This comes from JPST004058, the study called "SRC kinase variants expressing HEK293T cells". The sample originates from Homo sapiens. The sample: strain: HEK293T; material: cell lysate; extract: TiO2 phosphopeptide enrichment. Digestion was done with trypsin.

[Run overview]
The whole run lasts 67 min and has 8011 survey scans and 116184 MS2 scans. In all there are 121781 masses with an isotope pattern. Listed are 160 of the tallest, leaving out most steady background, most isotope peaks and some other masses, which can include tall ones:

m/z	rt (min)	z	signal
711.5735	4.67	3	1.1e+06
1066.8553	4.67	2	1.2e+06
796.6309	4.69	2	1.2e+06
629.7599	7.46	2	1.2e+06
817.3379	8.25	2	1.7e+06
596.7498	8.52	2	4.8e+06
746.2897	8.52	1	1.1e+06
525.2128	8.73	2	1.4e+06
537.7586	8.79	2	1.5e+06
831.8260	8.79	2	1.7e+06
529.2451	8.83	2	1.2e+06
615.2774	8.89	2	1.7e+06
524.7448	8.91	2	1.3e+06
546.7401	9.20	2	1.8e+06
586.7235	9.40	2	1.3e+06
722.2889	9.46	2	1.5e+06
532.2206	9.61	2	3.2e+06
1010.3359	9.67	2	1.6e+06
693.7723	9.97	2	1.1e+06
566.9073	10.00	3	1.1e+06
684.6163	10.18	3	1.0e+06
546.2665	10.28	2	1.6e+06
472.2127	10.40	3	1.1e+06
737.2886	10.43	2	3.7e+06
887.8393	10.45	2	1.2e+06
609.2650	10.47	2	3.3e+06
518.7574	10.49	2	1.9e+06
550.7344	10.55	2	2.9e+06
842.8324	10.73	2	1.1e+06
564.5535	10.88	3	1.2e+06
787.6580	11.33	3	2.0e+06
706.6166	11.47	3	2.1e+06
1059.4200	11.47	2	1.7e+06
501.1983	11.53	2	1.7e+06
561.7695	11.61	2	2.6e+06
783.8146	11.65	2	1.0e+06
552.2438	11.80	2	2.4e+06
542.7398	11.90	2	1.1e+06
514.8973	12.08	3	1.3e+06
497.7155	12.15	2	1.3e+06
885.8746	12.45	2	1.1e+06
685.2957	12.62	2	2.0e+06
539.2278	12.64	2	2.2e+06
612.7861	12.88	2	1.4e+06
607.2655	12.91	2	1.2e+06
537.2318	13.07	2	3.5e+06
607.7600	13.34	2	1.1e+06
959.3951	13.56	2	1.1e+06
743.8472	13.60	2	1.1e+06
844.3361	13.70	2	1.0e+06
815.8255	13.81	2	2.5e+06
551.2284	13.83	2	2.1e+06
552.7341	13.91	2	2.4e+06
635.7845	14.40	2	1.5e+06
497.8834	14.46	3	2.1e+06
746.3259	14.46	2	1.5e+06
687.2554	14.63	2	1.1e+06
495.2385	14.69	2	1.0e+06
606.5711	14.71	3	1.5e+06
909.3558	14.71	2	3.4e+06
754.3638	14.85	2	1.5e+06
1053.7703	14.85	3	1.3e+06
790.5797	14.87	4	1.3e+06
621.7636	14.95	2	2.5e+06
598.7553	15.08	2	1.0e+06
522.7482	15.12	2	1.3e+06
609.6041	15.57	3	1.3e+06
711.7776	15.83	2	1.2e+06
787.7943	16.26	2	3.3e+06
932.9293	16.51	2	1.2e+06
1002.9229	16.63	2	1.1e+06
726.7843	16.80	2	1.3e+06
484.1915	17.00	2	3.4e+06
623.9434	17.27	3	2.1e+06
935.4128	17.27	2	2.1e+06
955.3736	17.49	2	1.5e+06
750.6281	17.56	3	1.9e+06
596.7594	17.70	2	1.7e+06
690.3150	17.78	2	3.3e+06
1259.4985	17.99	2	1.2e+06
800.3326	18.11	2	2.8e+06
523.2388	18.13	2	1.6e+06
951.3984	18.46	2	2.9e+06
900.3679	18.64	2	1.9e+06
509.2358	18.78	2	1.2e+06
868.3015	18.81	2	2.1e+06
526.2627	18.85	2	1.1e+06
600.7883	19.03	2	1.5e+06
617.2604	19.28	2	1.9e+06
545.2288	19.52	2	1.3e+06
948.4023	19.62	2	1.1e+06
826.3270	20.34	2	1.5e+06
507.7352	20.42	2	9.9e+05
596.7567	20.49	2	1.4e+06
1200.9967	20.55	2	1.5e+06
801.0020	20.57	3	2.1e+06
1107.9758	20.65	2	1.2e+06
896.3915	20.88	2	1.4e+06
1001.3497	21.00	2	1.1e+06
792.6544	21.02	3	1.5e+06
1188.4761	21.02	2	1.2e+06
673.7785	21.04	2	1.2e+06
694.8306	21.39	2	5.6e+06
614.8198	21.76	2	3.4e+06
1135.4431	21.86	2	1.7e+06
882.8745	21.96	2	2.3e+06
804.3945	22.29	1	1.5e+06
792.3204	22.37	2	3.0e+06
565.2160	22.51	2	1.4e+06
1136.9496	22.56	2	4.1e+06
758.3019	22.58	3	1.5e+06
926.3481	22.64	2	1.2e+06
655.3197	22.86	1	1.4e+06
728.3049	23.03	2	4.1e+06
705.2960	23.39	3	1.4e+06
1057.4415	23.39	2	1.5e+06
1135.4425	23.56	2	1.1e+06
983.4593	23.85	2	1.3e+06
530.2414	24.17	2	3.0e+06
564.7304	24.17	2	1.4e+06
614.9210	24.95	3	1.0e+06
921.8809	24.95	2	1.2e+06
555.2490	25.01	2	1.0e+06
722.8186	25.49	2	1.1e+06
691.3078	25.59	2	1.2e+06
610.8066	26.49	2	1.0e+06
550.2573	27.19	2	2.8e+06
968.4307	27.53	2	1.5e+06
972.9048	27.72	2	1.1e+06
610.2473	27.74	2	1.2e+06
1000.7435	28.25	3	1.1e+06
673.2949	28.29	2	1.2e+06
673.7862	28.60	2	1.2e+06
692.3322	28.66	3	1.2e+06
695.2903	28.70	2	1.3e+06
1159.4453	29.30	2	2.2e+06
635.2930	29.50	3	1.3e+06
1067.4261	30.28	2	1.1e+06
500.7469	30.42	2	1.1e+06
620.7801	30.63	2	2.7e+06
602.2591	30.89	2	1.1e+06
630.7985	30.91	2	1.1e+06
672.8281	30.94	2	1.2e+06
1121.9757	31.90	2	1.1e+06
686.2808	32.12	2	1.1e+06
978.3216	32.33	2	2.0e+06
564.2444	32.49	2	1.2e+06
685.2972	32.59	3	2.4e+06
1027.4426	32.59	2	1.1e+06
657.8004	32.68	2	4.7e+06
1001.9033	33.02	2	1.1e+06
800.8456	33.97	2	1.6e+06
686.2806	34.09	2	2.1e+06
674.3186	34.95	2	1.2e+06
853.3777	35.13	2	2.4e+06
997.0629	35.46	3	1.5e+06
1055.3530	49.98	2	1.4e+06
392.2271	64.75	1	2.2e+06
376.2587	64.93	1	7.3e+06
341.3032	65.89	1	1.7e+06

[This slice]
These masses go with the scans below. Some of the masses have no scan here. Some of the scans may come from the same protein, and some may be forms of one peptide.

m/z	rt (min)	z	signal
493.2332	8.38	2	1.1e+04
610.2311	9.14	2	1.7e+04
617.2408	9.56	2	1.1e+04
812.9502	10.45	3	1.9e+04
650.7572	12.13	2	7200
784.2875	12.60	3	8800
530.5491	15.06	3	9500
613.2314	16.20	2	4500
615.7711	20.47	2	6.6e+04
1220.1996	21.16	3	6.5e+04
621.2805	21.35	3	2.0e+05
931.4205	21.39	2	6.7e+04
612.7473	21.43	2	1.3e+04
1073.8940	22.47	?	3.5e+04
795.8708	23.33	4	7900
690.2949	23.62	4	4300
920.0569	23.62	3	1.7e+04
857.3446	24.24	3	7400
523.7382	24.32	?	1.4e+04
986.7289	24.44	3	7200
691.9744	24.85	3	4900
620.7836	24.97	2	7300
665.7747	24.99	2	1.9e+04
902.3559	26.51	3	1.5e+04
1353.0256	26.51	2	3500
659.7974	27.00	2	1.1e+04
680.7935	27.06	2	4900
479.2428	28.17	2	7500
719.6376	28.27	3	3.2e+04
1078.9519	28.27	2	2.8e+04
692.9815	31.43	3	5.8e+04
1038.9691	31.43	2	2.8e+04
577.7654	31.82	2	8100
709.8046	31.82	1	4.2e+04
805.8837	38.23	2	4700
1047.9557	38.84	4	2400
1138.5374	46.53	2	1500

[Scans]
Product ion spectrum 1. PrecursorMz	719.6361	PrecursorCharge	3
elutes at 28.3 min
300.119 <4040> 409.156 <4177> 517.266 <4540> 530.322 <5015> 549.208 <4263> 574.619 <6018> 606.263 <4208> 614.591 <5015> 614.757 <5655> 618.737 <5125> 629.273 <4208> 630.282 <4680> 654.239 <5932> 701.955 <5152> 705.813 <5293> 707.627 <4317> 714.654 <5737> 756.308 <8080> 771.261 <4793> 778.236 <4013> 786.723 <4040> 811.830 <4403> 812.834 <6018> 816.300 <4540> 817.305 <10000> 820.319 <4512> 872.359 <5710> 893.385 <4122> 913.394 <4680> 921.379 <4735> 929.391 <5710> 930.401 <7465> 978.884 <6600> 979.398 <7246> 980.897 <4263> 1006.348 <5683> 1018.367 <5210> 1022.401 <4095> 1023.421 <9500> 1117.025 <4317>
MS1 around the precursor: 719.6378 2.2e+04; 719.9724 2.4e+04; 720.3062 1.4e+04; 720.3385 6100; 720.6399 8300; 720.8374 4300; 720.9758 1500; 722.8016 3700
Assignment: LSDTTEY(ph)QPILSSY(ph)SHR 90%
From: Regulation of nuclear pre-mRNA domain-containing protein 2 (RPRD2, Q5VT52)
Fragment annotation: 629.273 [b6-H2O] | 816.300 [y6] | 820.319 [y12^2] | 921.379 [y14^2] | 929.391 [y7] | 978.884 [y15^2] | 1018.367 [b8] | 1022.401 [y16^2]

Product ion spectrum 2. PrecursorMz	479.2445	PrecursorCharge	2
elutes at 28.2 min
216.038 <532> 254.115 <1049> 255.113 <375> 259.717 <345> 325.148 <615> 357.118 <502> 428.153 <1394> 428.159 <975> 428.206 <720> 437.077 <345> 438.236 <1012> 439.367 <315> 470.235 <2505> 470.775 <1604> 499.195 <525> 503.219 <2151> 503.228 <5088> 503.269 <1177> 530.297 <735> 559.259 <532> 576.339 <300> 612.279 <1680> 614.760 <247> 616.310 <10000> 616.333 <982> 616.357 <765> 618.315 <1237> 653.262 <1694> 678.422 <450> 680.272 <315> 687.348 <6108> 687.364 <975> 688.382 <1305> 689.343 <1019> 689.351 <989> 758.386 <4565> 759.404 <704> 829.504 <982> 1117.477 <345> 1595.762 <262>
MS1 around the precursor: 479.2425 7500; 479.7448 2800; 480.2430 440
Assignment: QAAAIY(ph)LK 99%
From: Importin-8 (IPO8, O15397)
Fragment annotation: 254.115 [b3-NH3] | 325.148 [b4-NH3] | 357.118 [IY(ph) internal] | 428.159 [AIY(ph) internal] | 438.236 [b5-NH3] | 470.235 [p-H2O^2] | 499.195 [AAIY(ph) internal] | 503.228 [y3] | 616.310 [y4] | 680.272 [b6-H2O] | 687.348 [y5] | 758.386 [y6]

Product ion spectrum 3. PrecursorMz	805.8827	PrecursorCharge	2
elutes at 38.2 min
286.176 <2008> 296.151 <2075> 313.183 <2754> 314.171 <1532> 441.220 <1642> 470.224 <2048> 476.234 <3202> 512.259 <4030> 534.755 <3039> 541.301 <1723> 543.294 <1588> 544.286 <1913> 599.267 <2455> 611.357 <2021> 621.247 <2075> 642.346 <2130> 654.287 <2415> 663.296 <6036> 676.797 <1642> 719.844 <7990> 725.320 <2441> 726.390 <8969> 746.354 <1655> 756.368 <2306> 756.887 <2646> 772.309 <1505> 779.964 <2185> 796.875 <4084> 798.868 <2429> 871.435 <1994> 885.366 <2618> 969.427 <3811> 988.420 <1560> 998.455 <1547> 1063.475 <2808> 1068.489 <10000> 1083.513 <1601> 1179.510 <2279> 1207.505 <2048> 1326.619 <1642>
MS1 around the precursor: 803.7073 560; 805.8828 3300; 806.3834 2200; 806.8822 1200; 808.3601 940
Assignment: TALQEVY(ph)TLAEHR 99%
From: Importin-8 (IPO8, O15397)
Fragment annotation: 286.176 [b3] | 314.171 [LAE internal] | 441.220 [y3] | 512.259 [y4] | 534.755 [y8^2] | 599.267 [y9^2] | 642.346 [b6] | 654.287 [y10-H2O^2] | 663.296 [y10^2] | 719.844 [y11^2] | 726.390 [y6] | 746.354 [y12-H2O^2] | 756.887 [p-H3PO4^2] | 796.875 [p-H2O^2] | 885.366 [b7] | 969.427 [y7] | 1068.489 [y8] | 1179.510 [y9-H2O]

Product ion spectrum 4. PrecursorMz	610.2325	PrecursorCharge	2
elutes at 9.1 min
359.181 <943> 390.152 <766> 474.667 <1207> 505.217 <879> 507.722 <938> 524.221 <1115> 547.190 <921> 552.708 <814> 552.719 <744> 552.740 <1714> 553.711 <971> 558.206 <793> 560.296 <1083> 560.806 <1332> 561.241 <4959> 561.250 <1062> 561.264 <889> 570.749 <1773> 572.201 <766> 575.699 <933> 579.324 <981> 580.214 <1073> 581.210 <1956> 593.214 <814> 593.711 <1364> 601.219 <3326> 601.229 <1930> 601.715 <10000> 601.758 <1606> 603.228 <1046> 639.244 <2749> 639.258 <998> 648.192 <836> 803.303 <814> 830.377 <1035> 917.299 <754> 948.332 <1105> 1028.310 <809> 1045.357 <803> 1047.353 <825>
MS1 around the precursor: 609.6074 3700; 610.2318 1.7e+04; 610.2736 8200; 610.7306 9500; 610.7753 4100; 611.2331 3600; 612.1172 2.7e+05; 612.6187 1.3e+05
Assignment: DRHDDY(ph)YR 55%; or DRHDDYY(ph)R 45%
From: Cleavage and polyadenylation specificity factor subunit 6 (CPSF6, Q16630)
Fragment annotation under the best match: 474.667 [y6^2] | 524.221 [b4] | 552.719 [y7^2] | 561.241 [p-H3PO4^2] | 581.210 [y3] | 601.229 [p-H2O^2] | 601.715 [p-NH3^2] | 639.244 [b5] | 948.332 [y6] | 1028.310 [b7-NH3] | 1045.357 [b7]

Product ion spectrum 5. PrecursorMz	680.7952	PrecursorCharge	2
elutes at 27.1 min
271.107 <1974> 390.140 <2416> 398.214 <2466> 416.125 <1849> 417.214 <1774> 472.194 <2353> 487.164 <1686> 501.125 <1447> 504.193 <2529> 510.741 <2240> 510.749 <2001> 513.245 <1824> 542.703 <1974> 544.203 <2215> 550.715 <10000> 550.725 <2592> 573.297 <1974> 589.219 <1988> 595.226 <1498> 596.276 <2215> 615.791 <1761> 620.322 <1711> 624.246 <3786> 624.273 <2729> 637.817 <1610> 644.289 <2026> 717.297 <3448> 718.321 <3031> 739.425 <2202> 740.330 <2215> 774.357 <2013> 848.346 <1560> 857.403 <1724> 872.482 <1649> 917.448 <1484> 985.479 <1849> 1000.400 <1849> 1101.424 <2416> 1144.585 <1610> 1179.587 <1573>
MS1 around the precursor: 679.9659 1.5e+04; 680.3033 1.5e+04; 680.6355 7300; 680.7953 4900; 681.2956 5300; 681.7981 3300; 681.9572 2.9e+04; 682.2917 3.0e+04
Assignment: LFHDMNVNY(ph)K 99%
From: Glutaredoxin-2, mitochondrial (GLRX2, Q9NS18)
Fragment annotation: 390.140 [y2] | 398.214 [b3] | 487.164 [y3-NH3] | 504.193 [y3] | 513.245 [b4] | 550.715 [y8^2] | 624.246 [y9^2] | 644.289 [b5] | 717.297 [y5] | 740.330 [b6-H2O] | 848.346 [y6] | 857.403 [b7]

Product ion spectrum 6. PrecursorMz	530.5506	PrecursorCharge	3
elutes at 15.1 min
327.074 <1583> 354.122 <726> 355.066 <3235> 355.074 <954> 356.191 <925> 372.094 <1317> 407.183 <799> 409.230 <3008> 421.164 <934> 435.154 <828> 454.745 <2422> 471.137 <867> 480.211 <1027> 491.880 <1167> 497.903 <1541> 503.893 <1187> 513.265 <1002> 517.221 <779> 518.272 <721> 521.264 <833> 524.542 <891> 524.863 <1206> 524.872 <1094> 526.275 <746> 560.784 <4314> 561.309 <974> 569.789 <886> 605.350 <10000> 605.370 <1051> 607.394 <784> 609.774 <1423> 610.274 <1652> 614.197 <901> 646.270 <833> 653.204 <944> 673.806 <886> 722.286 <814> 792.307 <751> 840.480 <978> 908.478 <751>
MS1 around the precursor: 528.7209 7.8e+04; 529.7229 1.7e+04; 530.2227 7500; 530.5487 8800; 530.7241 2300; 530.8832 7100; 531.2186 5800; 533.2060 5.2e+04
Assignment: QY(ph)PDS(ph)PHPVPHR 90%
From: Regulation of nuclear pre-mRNA domain-containing protein 2 (RPRD2, Q5VT52)
Fragment annotation: 355.066 [b2-NH3] | 372.094 [b2] | 409.230 [y3] | 454.745 [y8-H3PO4^2] | 524.542 [p-H2O^3] | 524.872 [p-NH3^3] | 560.784 [y10-H3PO4^2] | 605.350 [y5] | 609.774 [y10^2] | 610.274 [y10^2 isotope] | 614.197 [PDS(ph)PH internal] | 653.204 [b5-H3PO4] | 722.286 [y11-H2O^2] | 908.478 [y8-H3PO4]

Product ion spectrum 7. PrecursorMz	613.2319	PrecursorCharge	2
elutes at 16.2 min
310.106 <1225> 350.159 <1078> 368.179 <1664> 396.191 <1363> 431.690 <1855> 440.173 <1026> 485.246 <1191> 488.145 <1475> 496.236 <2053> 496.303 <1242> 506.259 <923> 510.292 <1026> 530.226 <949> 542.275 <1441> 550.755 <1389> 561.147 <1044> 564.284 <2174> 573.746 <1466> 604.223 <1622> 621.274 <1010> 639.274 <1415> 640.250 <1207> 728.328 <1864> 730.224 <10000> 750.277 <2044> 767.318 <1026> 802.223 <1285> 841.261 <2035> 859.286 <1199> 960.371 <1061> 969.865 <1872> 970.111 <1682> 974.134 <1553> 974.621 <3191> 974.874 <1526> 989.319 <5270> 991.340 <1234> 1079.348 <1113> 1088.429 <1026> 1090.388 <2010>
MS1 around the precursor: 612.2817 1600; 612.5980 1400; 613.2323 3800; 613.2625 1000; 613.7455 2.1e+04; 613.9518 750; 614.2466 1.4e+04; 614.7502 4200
Assignment: HVMQPY(ph)Y(ph)K 99%
From: DNA-dependent protein kinase catalytic subunit (PRKDC, P78527)
Fragment annotation: 350.159 [b3-H2O] | 368.179 [b3] | 496.236 [b4] | 604.223 [p-H2O^2] | 730.224 [y4] | 841.261 [y5-NH3] | 989.319 [y6] | 1079.348 [b7]

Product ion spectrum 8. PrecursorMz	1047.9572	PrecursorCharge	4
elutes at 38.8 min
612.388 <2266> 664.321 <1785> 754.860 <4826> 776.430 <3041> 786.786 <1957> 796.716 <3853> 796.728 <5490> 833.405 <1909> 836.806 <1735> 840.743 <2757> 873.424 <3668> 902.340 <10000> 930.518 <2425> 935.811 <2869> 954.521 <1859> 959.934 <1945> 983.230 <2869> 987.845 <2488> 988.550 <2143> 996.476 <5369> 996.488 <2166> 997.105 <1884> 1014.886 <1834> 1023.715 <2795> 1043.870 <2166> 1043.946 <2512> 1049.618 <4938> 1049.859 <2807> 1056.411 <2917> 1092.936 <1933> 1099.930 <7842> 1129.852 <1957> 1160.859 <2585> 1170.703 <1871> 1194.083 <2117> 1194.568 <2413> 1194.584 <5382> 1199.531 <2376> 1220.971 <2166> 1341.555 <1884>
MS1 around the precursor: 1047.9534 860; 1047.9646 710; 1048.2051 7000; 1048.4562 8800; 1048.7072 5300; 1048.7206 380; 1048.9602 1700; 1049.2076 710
Assignment: HDSS(ph)APDPAPDSADEVMPEAVPEVASEPGLESASHPNVDR 35%; or HDS(ph)SAPDPAPDSADEVMPEAVPEVASEPGLESASHPNVDR 20%
From: Death-inducer obliterator 1 (DIDO1, Q9BTC0), if the peptide is right
Fragment annotation under the best match: 664.321 [y19^3] | 786.786 [b15^2] | 833.405 [y16^2] | 1014.886 [b19^2] | 1099.930 [b21^2] | 1194.083 [y23^2] | 1194.584 [y23^2 isotope] | 1341.555 [b26^2]

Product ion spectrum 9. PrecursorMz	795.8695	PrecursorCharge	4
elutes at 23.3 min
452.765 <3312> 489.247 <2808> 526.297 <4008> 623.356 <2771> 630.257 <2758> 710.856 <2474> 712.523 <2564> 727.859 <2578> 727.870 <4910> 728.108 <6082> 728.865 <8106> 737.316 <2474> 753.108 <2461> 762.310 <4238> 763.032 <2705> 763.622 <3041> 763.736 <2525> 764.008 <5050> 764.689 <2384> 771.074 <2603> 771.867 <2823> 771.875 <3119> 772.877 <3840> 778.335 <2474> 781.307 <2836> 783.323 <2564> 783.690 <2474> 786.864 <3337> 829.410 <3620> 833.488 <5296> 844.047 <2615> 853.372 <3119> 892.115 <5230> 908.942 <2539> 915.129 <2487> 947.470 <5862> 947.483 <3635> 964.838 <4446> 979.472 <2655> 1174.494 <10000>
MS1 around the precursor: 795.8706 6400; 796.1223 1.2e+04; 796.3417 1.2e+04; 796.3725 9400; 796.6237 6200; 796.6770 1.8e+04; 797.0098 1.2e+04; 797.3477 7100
Assignment: SSS(ph)PAGETEGDREPQARPGEGTAPLPPPGQK 35%; or SS(ph)SPAGETEGDREPQARPGEGTAPLPPPGQK 10%; or S(ph)SSPAGETEGDREPQARPGEGTAPLPPPGQK 10%
From: Death-inducer obliterator 1 (DIDO1, Q9BTC0), if the peptide is right
Fragment annotation under the best match: 452.765 [y9^2] | 526.297 [y5] | 623.356 [y6] | 783.323 [b23^3] | 833.488 [y8] | 853.372 [b25^3] | 1174.494 [b23^2]

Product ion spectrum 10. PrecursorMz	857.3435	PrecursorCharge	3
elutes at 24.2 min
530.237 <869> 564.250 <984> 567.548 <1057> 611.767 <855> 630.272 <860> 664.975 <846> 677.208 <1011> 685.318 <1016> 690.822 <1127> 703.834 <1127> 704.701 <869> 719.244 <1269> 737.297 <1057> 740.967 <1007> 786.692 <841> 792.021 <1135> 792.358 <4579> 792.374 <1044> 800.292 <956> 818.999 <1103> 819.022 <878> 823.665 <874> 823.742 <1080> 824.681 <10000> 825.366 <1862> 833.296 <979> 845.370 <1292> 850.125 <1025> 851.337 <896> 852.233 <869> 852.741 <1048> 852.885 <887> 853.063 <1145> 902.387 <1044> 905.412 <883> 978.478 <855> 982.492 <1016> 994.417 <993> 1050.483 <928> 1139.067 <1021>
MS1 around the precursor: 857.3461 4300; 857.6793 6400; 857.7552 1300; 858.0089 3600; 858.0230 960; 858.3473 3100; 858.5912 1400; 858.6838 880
Assignment: S(ph)SESS(ph)PNHSLHNEVADDSQLEK 10%; or SSESS(ph)PNHS(ph)LHNEVADDSQLEK 10%; or SSES(ph)S(ph)PNHSLHNEVADDSQLEK 10%; or SS(ph)ESS(ph)PNHSLHNEVADDSQLEK 5%
From: Kinase D-interacting substrate of 220 kDa (KIDINS220, Q9ULH0), if the peptide is right
Fragment annotation under the best match: 719.244 [b12^2] | 824.681 [p-H3PO4^3] | 833.296 [b14^2] | 851.337 [p-H2O^3] | 852.885 [y15-NH3^2] | 905.412 [y8]

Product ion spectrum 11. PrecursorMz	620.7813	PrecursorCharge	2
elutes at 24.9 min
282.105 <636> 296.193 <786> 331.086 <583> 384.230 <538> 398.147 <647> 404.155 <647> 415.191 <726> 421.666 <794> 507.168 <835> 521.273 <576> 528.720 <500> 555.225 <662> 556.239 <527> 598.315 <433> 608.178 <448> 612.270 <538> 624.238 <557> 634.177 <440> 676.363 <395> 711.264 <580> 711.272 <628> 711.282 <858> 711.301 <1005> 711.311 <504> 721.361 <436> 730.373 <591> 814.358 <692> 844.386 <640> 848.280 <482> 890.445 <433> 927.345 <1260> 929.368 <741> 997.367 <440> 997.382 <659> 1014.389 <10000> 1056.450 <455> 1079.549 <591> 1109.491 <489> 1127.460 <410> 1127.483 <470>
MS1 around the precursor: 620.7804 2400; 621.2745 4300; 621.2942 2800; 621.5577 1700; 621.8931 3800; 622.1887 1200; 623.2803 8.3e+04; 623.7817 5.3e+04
Assignment: IISSESY(ph)SFK 98%
From: DNA-dependent protein kinase catalytic subunit (PRKDC, P78527)
Fragment annotation: 296.193 [b3-H2O] | 555.225 [y9-H2O^2] | 624.238 [y4] | 711.272 [y5] | 927.345 [y7] | 929.368 [b8-H2O] | 1127.460 [y9]

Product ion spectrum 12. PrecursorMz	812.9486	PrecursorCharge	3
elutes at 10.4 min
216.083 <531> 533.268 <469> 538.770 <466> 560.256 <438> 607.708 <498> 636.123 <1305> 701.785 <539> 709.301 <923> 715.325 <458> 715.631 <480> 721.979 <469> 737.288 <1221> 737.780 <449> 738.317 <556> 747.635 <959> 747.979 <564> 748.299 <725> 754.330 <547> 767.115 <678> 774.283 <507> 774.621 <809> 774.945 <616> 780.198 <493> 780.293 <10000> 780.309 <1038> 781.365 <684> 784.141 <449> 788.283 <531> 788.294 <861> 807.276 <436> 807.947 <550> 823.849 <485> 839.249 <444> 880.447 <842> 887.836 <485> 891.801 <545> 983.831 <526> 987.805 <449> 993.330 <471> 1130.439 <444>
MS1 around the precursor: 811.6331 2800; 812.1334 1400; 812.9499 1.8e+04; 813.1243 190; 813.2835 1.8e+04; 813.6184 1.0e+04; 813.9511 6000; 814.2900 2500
Assignment: RQS(ph)SS(ph)SAGDS(ph)DGEREDSAAER 10%; or RQS(ph)S(ph)SSAGDS(ph)DGEREDSAAER 10%; or RQS(ph)SSS(ph)AGDS(ph)DGEREDSAAER 10%; or RQSS(ph)S(ph)SAGDS(ph)DGEREDSAAER 5%
From: N-alpha-acetyltransferase 38, NatC auxiliary subunit (NAA38, Q9BRA0), if the peptide is right
Fragment annotation under the best match: 533.268 [y5] | 560.256 [y10^2] | 738.317 [y14-H3PO4^2] | 780.293 [p-H3PO4^3] | 807.276 [p-NH3^3] | 987.805 [b17-NH3^2] | 993.330 [y18^2]

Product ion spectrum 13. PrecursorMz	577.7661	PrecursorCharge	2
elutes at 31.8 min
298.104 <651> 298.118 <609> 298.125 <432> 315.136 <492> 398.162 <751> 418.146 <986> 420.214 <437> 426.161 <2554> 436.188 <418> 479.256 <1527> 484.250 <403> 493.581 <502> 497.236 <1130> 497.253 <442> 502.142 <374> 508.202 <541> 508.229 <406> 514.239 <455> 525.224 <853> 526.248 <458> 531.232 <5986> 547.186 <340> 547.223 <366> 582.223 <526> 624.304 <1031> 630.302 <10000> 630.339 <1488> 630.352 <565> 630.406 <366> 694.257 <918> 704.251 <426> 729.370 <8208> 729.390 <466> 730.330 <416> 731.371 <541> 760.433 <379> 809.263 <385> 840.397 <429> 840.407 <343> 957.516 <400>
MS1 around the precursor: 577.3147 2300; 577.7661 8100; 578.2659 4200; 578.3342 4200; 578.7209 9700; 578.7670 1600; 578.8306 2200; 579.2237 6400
Assignment: (pyro)-QDAQVVLY(ph)R 99%
From: DNA-dependent protein kinase catalytic subunit (PRKDC, P78527)
Fragment annotation: 298.104 [b3] | 418.146 [y2] | 426.161 [b4] | 497.236 [a5] | 508.202 [b5-NH3] | 525.224 [b5] | 531.232 [y3] | 624.304 [b6] | 630.302 [y4] | 729.370 [y5] | 840.397 [y6-NH3]

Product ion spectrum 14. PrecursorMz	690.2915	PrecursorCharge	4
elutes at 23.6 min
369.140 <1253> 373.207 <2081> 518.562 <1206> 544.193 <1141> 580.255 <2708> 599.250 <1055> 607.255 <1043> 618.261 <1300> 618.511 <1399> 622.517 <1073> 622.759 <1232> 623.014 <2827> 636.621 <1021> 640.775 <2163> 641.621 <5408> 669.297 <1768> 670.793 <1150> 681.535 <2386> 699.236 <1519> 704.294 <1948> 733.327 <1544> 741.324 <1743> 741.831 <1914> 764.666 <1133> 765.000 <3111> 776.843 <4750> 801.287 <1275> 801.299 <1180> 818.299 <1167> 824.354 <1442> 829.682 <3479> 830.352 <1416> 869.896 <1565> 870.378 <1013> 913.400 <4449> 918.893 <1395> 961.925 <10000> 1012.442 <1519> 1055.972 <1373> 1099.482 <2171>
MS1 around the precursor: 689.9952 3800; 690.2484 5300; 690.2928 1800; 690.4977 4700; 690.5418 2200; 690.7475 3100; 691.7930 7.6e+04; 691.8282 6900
Assignment: EAAC(cam)ESSTPSWASDHNY(ph)NAVKPEK 90%
From: Death-inducer obliterator 1 (DIDO1, Q9BTC0)
Fragment annotation: 373.207 [y3] | 580.255 [y14^3] | 622.517 [y21^4] | 641.621 [y16^3] | 733.327 [y19^3] | 741.324 [y12^2] | 741.831 [y12^2 isotope] | 776.843 [y13^2] | 818.299 [b8-H2O] | 829.682 [y21^3] | 913.400 [y15^2] | 961.925 [y16^2] | 1012.442 [y17^2] | 1055.972 [y18^2] | 1099.482 [y19^2]

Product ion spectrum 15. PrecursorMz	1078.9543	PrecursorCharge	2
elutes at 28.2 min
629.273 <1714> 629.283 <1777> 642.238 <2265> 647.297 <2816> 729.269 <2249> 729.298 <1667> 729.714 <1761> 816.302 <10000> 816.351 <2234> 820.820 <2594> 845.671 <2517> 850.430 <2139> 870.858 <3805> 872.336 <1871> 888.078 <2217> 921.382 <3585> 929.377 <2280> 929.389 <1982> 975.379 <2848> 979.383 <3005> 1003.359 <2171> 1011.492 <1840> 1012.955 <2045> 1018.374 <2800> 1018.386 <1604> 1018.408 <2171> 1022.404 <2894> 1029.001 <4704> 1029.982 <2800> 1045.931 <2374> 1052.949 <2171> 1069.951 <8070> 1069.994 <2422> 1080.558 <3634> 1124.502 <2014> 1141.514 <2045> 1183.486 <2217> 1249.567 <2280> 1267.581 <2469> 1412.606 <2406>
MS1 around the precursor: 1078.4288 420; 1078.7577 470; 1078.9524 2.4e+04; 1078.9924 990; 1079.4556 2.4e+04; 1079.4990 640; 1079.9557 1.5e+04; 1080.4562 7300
The same neutral mass as scan 1, at another charge and at about the same time. Shared peaks include scan 1's b8, y6, y7, y14^2 and y16^2.
Assignment: LSDTTEY(ph)QPILSSY(ph)SHR 95%
From: Regulation of nuclear pre-mRNA domain-containing protein 2 (RPRD2, Q5VT52)
Fragment annotation: 629.273 [b6-H2O] | 642.238 [y4] | 647.297 [b6] | 729.269 [y5] | 816.302 [y6] | 870.858 [y13^2] | 921.382 [y14^2] | 929.389 [y7] | 1018.374 [b8] | 1022.404 [y16^2] | 1069.951 [p-H2O^2] | 1249.567 [y10-H2O] | 1267.581 [y10]

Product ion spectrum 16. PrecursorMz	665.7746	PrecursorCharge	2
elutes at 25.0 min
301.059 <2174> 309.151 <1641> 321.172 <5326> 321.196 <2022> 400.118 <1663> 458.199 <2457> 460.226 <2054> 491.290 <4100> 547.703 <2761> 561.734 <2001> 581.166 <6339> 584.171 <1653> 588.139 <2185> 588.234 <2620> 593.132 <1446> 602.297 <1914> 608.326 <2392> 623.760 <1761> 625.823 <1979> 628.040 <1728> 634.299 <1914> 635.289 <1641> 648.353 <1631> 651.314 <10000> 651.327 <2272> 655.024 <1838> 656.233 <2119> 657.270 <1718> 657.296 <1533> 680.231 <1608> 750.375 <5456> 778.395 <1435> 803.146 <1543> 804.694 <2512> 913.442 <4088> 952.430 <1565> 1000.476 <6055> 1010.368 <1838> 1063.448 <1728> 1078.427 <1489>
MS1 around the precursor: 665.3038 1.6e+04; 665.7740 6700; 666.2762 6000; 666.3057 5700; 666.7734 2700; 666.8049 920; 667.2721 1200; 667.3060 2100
Assignment: SY(ph)SYVC(cam)GISSK 70%; or S(ph)YSYVC(cam)GISSK 30%
From: GMP synthase [glutamine-hydrolyzing] (GMPS, P49915)
Fragment annotation under the best match: 321.172 [y3] | 491.290 [y5] | 581.166 [b4] | 651.314 [y6] | 680.231 [b5] | 750.375 [y7] | 913.442 [y8] | 1000.476 [y9] | 1010.368 [b8]

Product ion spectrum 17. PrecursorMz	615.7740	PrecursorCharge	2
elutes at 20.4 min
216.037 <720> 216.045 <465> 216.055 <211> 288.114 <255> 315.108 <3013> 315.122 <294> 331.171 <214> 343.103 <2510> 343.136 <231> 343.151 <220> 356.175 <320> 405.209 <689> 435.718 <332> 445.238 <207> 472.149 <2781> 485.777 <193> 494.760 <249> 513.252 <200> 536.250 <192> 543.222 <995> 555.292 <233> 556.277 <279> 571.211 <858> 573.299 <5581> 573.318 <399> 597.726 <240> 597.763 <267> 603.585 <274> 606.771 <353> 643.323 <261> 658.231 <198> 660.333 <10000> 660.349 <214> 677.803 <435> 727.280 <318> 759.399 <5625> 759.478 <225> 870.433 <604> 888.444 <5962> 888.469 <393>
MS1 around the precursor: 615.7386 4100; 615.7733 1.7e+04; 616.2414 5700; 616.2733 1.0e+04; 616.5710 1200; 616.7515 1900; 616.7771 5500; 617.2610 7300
Assignment: Y(ph)VEVSPATER 99%
From: RNA-binding protein 12 (RBM12, Q9NTZ6)
Fragment annotation: 216.045 [a1] | 315.108 [a2] | 343.103 [b2] | 405.209 [y3] | 435.718 [y8-H2O^2] | 472.149 [b3] | 543.222 [a4] | 555.292 [y5-H2O] | 556.277 [y5-NH3] | 571.211 [b4] | 573.299 [y5] | 606.771 [p-H2O^2] | 660.333 [y6] | 759.399 [y7] | 870.433 [y8-H2O] | 888.444 [y8]

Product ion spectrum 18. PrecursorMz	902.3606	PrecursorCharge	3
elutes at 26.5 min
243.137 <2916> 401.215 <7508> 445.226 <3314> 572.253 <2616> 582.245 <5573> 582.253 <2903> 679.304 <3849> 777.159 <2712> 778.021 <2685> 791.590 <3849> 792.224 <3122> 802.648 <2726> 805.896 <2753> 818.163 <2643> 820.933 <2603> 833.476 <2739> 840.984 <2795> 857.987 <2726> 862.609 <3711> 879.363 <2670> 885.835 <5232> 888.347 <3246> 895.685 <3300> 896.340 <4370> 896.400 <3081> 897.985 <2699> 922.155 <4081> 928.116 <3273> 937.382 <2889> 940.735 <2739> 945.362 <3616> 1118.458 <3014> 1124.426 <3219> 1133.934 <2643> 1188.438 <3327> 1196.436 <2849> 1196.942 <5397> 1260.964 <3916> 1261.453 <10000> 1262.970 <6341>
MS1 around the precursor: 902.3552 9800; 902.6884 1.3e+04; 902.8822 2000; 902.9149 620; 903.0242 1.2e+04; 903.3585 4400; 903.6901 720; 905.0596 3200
Assignment: ALEEEEDDRPY(ph)DPEEEYDPER 90%
From: Death-inducer obliterator 1 (DIDO1, Q9BTC0)
Fragment annotation: 401.215 [y3] | 572.253 [b5] | 582.245 [y9^2] | 679.304 [y5] | 896.340 [p-H2O^3] | 937.382 [y7] | 945.362 [y14^2] | 1196.436 [y18^2] | 1196.942 [y18^2 isotope] | 1260.964 [y19^2]

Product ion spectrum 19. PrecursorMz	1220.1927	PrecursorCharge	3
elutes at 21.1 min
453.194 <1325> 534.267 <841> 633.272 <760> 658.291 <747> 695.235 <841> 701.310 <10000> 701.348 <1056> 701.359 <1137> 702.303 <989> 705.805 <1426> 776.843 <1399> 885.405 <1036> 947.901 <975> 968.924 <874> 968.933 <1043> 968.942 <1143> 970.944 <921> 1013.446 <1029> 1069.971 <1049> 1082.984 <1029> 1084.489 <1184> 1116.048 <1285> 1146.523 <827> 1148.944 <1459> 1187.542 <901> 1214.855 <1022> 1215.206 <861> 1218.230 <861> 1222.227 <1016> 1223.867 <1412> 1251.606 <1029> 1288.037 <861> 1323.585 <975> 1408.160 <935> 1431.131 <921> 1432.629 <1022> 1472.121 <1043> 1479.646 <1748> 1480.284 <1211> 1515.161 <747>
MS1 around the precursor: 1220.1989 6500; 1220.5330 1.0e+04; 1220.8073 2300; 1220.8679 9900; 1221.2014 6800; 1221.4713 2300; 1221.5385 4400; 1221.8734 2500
Assignment: AQETEAAPSQAPADEPEPESAAAQS(ph)QENQDTRPK 45%; or AQETEAAPSQAPADEPEPESAAAQSQENQDT(ph)RPK 40%
From: Melanoma-associated antigen D2 (MAGED2, Q9UNF1)
Fragment annotation under the best match: 633.272 [y10-NH3^2] | 701.310 [b7] | 705.805 [y11^2] | 776.843 [y13^2] | 885.405 [b9] | 968.924 [y17^2] | 1013.446 [b10] | 1084.489 [b11] | 1187.542 [p-H3PO4^3] | 1288.037 [y23^2] | 1323.585 [y24^2] | 1431.131 [y26^2] | 1479.646 [y27^2] | 1515.161 [y28^2]

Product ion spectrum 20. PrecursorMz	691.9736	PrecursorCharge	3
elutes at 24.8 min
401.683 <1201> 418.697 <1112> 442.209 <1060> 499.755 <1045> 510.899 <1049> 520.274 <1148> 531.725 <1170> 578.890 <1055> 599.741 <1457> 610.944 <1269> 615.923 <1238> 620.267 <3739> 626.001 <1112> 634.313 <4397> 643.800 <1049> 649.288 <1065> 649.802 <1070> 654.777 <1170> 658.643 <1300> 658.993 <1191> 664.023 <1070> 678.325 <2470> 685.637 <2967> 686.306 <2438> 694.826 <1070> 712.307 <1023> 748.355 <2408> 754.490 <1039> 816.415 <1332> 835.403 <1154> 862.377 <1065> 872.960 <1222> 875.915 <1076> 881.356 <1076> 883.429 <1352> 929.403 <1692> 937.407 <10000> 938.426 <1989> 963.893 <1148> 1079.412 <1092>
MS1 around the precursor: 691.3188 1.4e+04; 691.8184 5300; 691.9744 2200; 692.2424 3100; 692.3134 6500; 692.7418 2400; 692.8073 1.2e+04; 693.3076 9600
Assignment: SLDVEHTTLY(ph)SNNSTANK 85%
From: KAT8 regulatory NSL complex subunit 1 (KANSL1, Q7Z3B3)
Fragment annotation: 442.209 [b8^2] | 520.274 [y5] | 620.267 [b10^2] | 634.313 [y6] | 654.777 [b11-H2O^2] | 686.306 [p-NH3^3] | 748.355 [y7] | 835.403 [y8] | 883.429 [b8] | 937.407 [y16^2]

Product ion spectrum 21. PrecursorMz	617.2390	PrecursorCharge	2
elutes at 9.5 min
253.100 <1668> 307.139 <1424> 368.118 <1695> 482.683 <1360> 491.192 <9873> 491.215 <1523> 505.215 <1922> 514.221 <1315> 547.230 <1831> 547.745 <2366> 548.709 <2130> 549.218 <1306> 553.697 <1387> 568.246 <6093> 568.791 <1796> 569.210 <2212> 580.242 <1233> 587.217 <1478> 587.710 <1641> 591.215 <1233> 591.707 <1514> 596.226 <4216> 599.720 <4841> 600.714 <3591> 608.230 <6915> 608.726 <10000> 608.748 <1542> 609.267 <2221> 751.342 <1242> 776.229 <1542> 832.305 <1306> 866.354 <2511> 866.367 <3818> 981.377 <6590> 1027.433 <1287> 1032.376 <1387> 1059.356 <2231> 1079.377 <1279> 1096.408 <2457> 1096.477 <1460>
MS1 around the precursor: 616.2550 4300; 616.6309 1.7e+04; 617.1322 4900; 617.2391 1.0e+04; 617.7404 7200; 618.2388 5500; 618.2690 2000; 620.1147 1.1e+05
Assignment: HDDY(ph)YRER 70%; or HDDYY(ph)RER 30%
From: Cleavage and polyadenylation specificity factor subunit 6 (CPSF6, Q16630)
Fragment annotation under the best match: 368.118 [b3] | 482.683 [y6-NH3^2] | 491.192 [y6^2] | 548.709 [y7^2] | 568.246 [p-H3PO4^2] | 608.230 [p-H2O^2] | 608.726 [p-NH3^2] | 866.354 [y5] | 981.377 [y6] | 1059.356 [b7] | 1079.377 [y7-NH3] | 1096.408 [y7]

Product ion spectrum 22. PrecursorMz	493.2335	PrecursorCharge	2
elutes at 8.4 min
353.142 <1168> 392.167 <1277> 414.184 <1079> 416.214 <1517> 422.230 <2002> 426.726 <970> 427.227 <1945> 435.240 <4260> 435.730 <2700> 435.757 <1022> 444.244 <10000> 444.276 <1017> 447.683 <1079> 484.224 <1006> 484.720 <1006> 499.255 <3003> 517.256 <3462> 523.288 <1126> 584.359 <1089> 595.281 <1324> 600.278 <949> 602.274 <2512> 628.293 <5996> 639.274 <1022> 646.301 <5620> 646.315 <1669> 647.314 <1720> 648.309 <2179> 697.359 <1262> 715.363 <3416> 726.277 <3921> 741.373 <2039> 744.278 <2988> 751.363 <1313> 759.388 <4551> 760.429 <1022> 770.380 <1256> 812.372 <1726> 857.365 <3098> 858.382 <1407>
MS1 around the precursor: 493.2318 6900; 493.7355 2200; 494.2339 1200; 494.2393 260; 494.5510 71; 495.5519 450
Assignment: KIETS(ph)AEK 90%; or KIET(ph)SAEK 5%
From: Tetratricopeptide repeat protein 14 (TTC14, Q96N46)
Fragment annotation under the best match: 416.214 [y4-H3PO4] | 444.244 [p-H3PO4^2] | 484.224 [p-H2O^2] | 484.720 [p-NH3^2] | 517.256 [y5-H3PO4] | 639.274 [b5] | 646.301 [y6-H3PO4] | 726.277 [y6-H2O] | 741.373 [b7-H3PO4] | 744.278 [y6] | 759.388 [y7-H3PO4] | 857.365 [y7]

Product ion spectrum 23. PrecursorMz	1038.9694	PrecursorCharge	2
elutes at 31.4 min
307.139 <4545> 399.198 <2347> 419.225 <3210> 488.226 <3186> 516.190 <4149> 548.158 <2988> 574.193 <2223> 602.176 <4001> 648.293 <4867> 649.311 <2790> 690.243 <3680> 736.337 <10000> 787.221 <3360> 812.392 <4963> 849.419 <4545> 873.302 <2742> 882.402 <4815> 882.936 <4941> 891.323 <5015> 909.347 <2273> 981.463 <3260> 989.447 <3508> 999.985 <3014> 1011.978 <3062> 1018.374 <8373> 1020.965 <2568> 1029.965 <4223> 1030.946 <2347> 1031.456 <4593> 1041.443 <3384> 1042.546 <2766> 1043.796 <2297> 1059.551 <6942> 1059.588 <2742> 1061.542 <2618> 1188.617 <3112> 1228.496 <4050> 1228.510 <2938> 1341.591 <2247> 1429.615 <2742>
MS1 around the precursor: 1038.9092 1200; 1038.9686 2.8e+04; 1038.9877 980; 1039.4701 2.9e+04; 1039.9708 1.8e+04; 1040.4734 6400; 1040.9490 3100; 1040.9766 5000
Relative to scan 1, this peptide measures about 79.96 Da lighter. Recurring here: scan 1's b8. Shifted by that mass: scan 1's y6 to 736.337, y7 to 849.419.
Assignment: LSDTTEY(ph)QPILSSYSHR 85%
From: Regulation of nuclear pre-mRNA domain-containing protein 2 (RPRD2, Q5VT52)
Fragment annotation: 649.311 [y5] | 736.337 [y6] | 849.419 [y7] | 1018.374 [b8] | 1029.965 [p-H2O^2] | 1059.551 [y9] | 1228.510 [b10] | 1341.591 [b11]

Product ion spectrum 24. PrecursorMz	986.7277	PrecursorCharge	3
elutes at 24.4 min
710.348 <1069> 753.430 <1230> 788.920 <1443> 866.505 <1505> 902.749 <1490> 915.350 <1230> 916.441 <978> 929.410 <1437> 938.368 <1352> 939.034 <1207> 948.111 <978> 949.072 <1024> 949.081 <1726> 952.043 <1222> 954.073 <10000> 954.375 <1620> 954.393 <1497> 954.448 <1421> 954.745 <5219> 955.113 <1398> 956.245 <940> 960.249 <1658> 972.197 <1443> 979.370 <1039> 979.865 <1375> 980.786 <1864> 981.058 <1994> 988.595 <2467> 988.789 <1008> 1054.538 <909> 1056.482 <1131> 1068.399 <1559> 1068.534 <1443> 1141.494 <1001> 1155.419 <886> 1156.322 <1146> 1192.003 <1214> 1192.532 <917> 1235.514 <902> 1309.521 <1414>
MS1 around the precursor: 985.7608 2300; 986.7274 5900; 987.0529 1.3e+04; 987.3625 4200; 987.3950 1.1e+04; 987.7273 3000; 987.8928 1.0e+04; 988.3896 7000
Assignment: SS(ph)PHSTYYMGQSSSGGSIHS(ph)NLEQEK 10%; or SS(ph)PHSTYY(ph)MGQSSSGGSIHSNLEQEK 10%; or SS(ph)PHSTY(ph)YMGQSSSGGSIHSNLEQEK 10%
From: Kinase D-interacting substrate of 220 kDa (KIDINS220, Q9ULH0), if the peptide is right
Fragment annotation under the best match: 929.410 [y18-H3PO4^2] | 954.073 [p-H3PO4^3] | 981.058 [p-NH3^3] | 1141.494 [y20^2] | 1192.003 [y21^2] | 1235.514 [y22^2]

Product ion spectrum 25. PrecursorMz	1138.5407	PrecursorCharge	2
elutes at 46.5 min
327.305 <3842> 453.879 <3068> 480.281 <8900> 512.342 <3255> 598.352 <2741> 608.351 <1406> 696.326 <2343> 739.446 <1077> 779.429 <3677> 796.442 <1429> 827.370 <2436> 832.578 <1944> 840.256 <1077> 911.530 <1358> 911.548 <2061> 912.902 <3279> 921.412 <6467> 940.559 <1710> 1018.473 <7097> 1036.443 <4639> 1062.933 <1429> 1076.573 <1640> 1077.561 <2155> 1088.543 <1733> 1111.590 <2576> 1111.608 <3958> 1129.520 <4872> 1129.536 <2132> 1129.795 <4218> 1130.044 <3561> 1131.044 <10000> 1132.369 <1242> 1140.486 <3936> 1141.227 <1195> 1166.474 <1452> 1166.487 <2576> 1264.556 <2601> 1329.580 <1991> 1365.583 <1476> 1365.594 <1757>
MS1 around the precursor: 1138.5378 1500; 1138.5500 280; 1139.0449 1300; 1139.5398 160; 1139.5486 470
Assignment: QILVGDIGDTVEDPY(ph)TSFVK 85%
From: Cofilin-2 (CFL2, Q9Y281)
Fragment annotation: 480.281 [y4] | 608.351 [b6-H2O] | 739.446 [b7] | 779.429 [b8-NH3] | 796.442 [b8] | 921.412 [y7] | 1036.443 [y8] | 1111.608 [b11] | 1129.536 [p-H2O^2] | 1130.044 [p-NH3^2] | 1264.556 [y10] | 1365.594 [y11]

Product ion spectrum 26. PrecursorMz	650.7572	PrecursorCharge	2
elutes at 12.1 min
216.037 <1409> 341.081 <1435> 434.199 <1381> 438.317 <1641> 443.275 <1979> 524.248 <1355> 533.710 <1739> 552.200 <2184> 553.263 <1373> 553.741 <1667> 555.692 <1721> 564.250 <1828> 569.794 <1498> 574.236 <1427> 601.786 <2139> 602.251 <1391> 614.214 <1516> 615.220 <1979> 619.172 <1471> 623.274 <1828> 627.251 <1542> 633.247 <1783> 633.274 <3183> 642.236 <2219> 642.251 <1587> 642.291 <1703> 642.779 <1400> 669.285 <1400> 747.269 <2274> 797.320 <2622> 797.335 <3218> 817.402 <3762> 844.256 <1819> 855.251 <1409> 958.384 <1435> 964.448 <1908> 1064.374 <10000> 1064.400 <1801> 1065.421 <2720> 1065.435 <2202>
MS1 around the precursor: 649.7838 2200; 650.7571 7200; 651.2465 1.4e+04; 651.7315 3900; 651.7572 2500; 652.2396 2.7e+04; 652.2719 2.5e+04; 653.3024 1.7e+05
Assignment: HVDAMNEY(ph)NK 90%
From: Tetratricopeptide repeat protein 14 (TTC14, Q96N46)
Fragment annotation: 615.220 [y4-H2O] | 642.236 [p-NH3^2] | 747.269 [y5] | 797.320 [b7] | 1064.374 [y8]

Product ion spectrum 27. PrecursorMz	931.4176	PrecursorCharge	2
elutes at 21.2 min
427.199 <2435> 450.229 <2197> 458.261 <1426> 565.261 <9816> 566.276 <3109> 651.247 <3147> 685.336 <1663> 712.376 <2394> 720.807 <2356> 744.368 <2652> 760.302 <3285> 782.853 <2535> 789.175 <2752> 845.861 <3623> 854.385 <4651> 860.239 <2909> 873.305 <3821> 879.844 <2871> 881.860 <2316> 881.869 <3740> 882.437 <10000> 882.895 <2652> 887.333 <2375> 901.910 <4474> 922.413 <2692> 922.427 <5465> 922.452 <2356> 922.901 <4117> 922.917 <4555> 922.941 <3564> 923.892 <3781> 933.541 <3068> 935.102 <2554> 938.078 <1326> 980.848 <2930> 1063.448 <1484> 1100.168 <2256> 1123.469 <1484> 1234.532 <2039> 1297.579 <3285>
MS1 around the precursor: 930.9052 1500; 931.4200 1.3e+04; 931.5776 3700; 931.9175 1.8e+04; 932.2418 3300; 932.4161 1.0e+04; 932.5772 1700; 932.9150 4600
Assignment: GPPPTDPY(ph)GRPPPYDR 85%
From: Cleavage and polyadenylation specificity factor subunit 6 (CPSF6, Q16630)
Fragment annotation: 450.229 [b5] | 565.261 [b6] | 744.368 [y6] | 845.861 [y14-NH3^2] | 854.385 [y14^2] | 882.437 [p-H3PO4^2] | 887.333 [b8-H2O] | 922.413 [p-H2O^2] | 922.901 [p-NH3^2] | 1297.579 [y10]

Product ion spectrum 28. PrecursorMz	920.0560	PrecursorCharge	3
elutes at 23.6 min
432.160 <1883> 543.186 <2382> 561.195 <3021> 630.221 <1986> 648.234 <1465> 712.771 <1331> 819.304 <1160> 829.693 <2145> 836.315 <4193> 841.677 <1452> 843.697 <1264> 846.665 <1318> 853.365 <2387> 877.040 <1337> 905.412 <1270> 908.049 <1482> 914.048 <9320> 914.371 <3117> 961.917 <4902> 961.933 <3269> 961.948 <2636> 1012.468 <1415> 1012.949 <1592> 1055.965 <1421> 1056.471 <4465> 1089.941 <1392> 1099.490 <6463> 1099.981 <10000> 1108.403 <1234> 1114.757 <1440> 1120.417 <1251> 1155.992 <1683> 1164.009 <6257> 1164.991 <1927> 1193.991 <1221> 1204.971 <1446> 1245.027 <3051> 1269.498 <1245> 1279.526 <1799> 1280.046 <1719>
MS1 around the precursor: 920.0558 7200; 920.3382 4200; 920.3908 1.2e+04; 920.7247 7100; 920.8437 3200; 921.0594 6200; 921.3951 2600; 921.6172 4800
Same neutral mass as scan 14, at another charge and at about the same time. The peaks in common include that scan's y16^2, y18^2 and y19^2.
Assignment: EAAC(cam)ESSTPSWASDHNY(ph)NAVKPEK 90%
From: Death-inducer obliterator 1 (DIDO1, Q9BTC0)
Fragment annotation: 432.160 [b4] | 543.186 [b5-H2O] | 561.195 [b5] | 630.221 [b6-H2O] | 648.234 [b6] | 836.315 [b8] | 853.365 [y22^3] | 877.040 [y23^3] | 914.048 [p-H2O^3] | 914.371 [p-NH3^3] | 961.917 [y16^2] | 1012.468 [y17^2] | 1055.965 [y18^2] | 1099.490 [y19^2] | 1120.417 [b20-H2O^2] | 1164.009 [y20^2] | 1279.526 [y22^2]

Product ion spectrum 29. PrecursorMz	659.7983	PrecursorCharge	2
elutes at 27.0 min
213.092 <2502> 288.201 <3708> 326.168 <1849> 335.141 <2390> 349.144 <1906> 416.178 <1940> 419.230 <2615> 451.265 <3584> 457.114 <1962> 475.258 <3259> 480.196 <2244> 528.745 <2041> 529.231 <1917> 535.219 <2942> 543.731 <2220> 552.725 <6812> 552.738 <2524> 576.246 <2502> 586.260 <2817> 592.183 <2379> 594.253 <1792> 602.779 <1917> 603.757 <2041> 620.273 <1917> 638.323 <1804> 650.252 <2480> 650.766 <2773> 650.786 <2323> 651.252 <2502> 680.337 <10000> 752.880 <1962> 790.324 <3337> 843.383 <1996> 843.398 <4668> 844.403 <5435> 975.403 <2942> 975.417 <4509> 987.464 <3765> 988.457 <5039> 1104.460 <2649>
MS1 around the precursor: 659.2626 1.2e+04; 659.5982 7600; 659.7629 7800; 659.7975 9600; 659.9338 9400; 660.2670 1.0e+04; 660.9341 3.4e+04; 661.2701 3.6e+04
Assignment: LTEGQY(ph)VLC(cam)R 90%
From: PHD finger protein 19 (PHF19, Q5T6S3)
Fragment annotation: 326.168 [b3-H2O] | 416.178 [TEGQ internal] | 543.731 [y8-H2O^2] | 552.725 [y8^2] | 594.253 [y9-H2O^2] | 650.786 [p-H2O^2] | 790.324 [y5] | 975.417 [y7] | 1104.460 [y8]

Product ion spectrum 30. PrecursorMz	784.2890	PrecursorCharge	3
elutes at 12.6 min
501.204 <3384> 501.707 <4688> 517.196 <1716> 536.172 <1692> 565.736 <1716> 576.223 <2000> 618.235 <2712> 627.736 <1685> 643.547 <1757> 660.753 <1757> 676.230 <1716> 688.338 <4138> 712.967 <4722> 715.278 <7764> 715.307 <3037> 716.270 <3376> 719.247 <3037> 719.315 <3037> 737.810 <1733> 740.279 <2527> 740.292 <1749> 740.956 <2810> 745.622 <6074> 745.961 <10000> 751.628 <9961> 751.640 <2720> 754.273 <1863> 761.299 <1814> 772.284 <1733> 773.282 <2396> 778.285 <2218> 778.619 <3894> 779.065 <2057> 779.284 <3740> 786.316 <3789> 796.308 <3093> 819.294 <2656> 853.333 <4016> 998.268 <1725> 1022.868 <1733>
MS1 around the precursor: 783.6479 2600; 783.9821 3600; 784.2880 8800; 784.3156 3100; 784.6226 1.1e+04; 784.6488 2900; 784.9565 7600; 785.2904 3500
Assignment: HLDGEEDGSS(ph)DQSQAS(ph)GTTGGR 15%; or HLDGEEDGSS(ph)DQSQASGT(ph)TGGR 15%; or HLDGEEDGS(ph)SDQSQAS(ph)GTTGGR 15%; or HLDGEEDGS(ph)SDQSQASGT(ph)TGGR 10%
From: Melanoma-associated antigen D2 (MAGED2, Q9UNF1), if the peptide is right
Fragment annotation under the best match: 501.204 [y10^2] | 688.338 [y8-H3PO4] | 715.278 [y7] | 719.247 [b13^2] | 751.628 [p-H3PO4^3] | 778.285 [y15^2] | 778.619 [p-NH3^3] | 786.316 [y8] | 796.308 [b7] | 853.333 [b8]

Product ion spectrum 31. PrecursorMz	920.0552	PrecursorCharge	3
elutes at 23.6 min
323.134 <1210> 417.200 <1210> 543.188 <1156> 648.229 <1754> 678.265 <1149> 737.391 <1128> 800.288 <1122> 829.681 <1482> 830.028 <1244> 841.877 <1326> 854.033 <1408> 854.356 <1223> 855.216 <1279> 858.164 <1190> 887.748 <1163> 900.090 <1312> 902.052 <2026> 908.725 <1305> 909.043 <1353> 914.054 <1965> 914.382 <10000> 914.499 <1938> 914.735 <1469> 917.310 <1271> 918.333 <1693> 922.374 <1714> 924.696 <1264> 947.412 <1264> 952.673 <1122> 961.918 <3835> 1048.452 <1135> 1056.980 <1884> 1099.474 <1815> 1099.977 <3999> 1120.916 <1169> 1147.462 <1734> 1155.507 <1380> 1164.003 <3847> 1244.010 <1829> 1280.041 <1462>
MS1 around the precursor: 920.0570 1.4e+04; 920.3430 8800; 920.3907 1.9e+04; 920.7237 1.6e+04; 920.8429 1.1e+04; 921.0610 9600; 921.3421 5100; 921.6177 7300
The same precursor as scan 28 and at about the same time. Recurring here: that scan's b6, y16^2, y19^2 and y20^2.
Assignment: EAAC(cam)ESSTPSWASDHNY(ph)NAVKPEK 60%
From: Death-inducer obliterator 1 (DIDO1, Q9BTC0), if the peptide is right
Fragment annotation: 543.188 [b5-H2O] | 648.229 [b6] | 829.681 [y21^3] | 961.918 [y16^2] | 1099.474 [y19^2] | 1099.977 [y19^2 isotope] | 1120.916 [b20-NH3^2] | 1164.003 [y20^2] | 1244.010 [y21^2]

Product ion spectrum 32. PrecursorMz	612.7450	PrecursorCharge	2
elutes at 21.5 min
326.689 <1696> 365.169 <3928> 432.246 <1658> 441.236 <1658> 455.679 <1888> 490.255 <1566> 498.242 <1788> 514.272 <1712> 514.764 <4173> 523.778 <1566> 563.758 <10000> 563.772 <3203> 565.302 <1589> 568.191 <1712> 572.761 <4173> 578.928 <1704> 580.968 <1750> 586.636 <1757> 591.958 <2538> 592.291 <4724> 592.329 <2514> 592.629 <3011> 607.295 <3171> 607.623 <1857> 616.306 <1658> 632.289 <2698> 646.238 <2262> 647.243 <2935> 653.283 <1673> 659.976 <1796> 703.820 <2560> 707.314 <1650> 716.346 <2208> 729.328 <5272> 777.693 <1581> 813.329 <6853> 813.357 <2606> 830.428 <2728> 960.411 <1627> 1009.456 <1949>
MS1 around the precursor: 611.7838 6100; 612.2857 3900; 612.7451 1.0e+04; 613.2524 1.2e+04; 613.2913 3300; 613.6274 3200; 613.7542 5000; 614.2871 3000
Assignment: unknown

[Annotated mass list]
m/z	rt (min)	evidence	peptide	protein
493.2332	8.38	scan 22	KIETS(ph)AEK (site uncertain)	TTC14
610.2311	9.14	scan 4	DRHDDY(ph)YR (site uncertain)	CPSF6
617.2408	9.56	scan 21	HDDY(ph)YRER (site uncertain)	CPSF6
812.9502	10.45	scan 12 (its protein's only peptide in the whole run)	RQS(ph)SS(ph)SAGDS(ph)DGEREDSAAER (only a guess)	NAA38, if the peptide is right (rests on one peptide)
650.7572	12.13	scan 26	HVDAMNEY(ph)NK	TTC14
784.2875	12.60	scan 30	HLDGEEDGSS(ph)DQSQAS(ph)GTTGGR (only a guess)	MAGED2, if the peptide is right
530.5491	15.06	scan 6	QY(ph)PDS(ph)PHPVPHR	RPRD2
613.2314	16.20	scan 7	HVMQPY(ph)Y(ph)K	PRKDC
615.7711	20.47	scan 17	Y(ph)VEVSPATER	RBM12
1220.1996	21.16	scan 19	AQETEAAPSQAPADEPEPESAAAQS(ph)QENQDTRPK (site uncertain)	MAGED2
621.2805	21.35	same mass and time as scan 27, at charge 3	GPPPTDPY(ph)GRPPPYDR	CPSF6
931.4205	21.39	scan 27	GPPPTDPY(ph)GRPPPYDR	CPSF6
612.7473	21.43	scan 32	unknown	-
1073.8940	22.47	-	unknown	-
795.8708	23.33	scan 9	SSS(ph)PAGETEGDREPQARPGEGTAPLPPPGQK (only a guess)	DIDO1, if the peptide is right
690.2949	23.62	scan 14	EAAC(cam)ESSTPSWASDHNY(ph)NAVKPEK	DIDO1
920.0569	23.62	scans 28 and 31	EAAC(cam)ESSTPSWASDHNY(ph)NAVKPEK	DIDO1
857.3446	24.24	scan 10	S(ph)SESS(ph)PNHSLHNEVADDSQLEK (only a guess)	KIDINS220, if the peptide is right
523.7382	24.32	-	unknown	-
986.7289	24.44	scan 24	SS(ph)PHSTYYMGQSSSGGSIHS(ph)NLEQEK (only a guess)	KIDINS220, if the peptide is right
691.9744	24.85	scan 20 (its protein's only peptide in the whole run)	SLDVEHTTLY(ph)SNNSTANK	KANSL1 (rests on one peptide)
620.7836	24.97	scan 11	IISSESY(ph)SFK	PRKDC
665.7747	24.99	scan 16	SY(ph)SYVC(cam)GISSK (site uncertain)	GMPS
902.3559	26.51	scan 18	ALEEEEDDRPY(ph)DPEEEYDPER	DIDO1
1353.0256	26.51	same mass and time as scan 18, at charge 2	ALEEEEDDRPY(ph)DPEEEYDPER	DIDO1
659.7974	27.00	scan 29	LTEGQY(ph)VLC(cam)R	PHF19
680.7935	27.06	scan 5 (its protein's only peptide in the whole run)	LFHDMNVNY(ph)K	GLRX2 (rests on one peptide)
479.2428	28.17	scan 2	QAAAIY(ph)LK	IPO8
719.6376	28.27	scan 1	LSDTTEY(ph)QPILSSY(ph)SHR	RPRD2
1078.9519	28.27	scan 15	LSDTTEY(ph)QPILSSY(ph)SHR	RPRD2
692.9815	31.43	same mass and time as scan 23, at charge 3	LSDTTEY(ph)QPILSSYSHR	RPRD2
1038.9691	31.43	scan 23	LSDTTEY(ph)QPILSSYSHR	RPRD2
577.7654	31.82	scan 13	(pyro)-QDAQVVLY(ph)R	PRKDC
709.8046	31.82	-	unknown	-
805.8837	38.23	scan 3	TALQEVY(ph)TLAEHR	IPO8
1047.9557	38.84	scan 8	HDSS(ph)APDPAPDSADEVMPEAVPEVASEPGLESASHPNVDR (only a guess)	DIDO1, if the peptide is right
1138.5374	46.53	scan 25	QILVGDIGDTVEDPY(ph)TSFVK	CFL2

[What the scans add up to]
- Scans 1, 6, 15 and 23: 2 peptides of Regulation of nuclear pre-mRNA domain-containing protein 2 (RPRD2, Q5VT52). These scans cover residues 863-879 and 961-972 of its 1461 residues.
- Scans 2 and 3: 2 peptides of Importin-8 (IPO8, O15397). These scans cover residues 54-61 and 989-1001 of its 1037 residues.
- Scans 4, 21 and 27: 3 peptides of Cleavage and polyadenylation specificity factor subunit 6 (CPSF6, Q16630). These scans cover residues 377-392 and 515-524 of its 551 residues.
- Scans 7, 11 and 13: 3 peptides of DNA-dependent protein kinase catalytic subunit (PRKDC, P78527). These scans cover residues 783-790, 2765-2773 and 3534-3543 of its 4128 residues.
- Scans 14, 18 and 28: 2 peptides of Death-inducer obliterator 1 (DIDO1, Q9BTC0). These scans cover residues 495-518 and 1375-1395 of its 2240 residues. Scans 8, 9 and 31 may belong here too.
- Scans 22 and 26: 2 peptides of Tetratricopeptide repeat protein 14 (TTC14, Q96N46). These scans cover residues 323-332 and 450-457 of its 770 residues.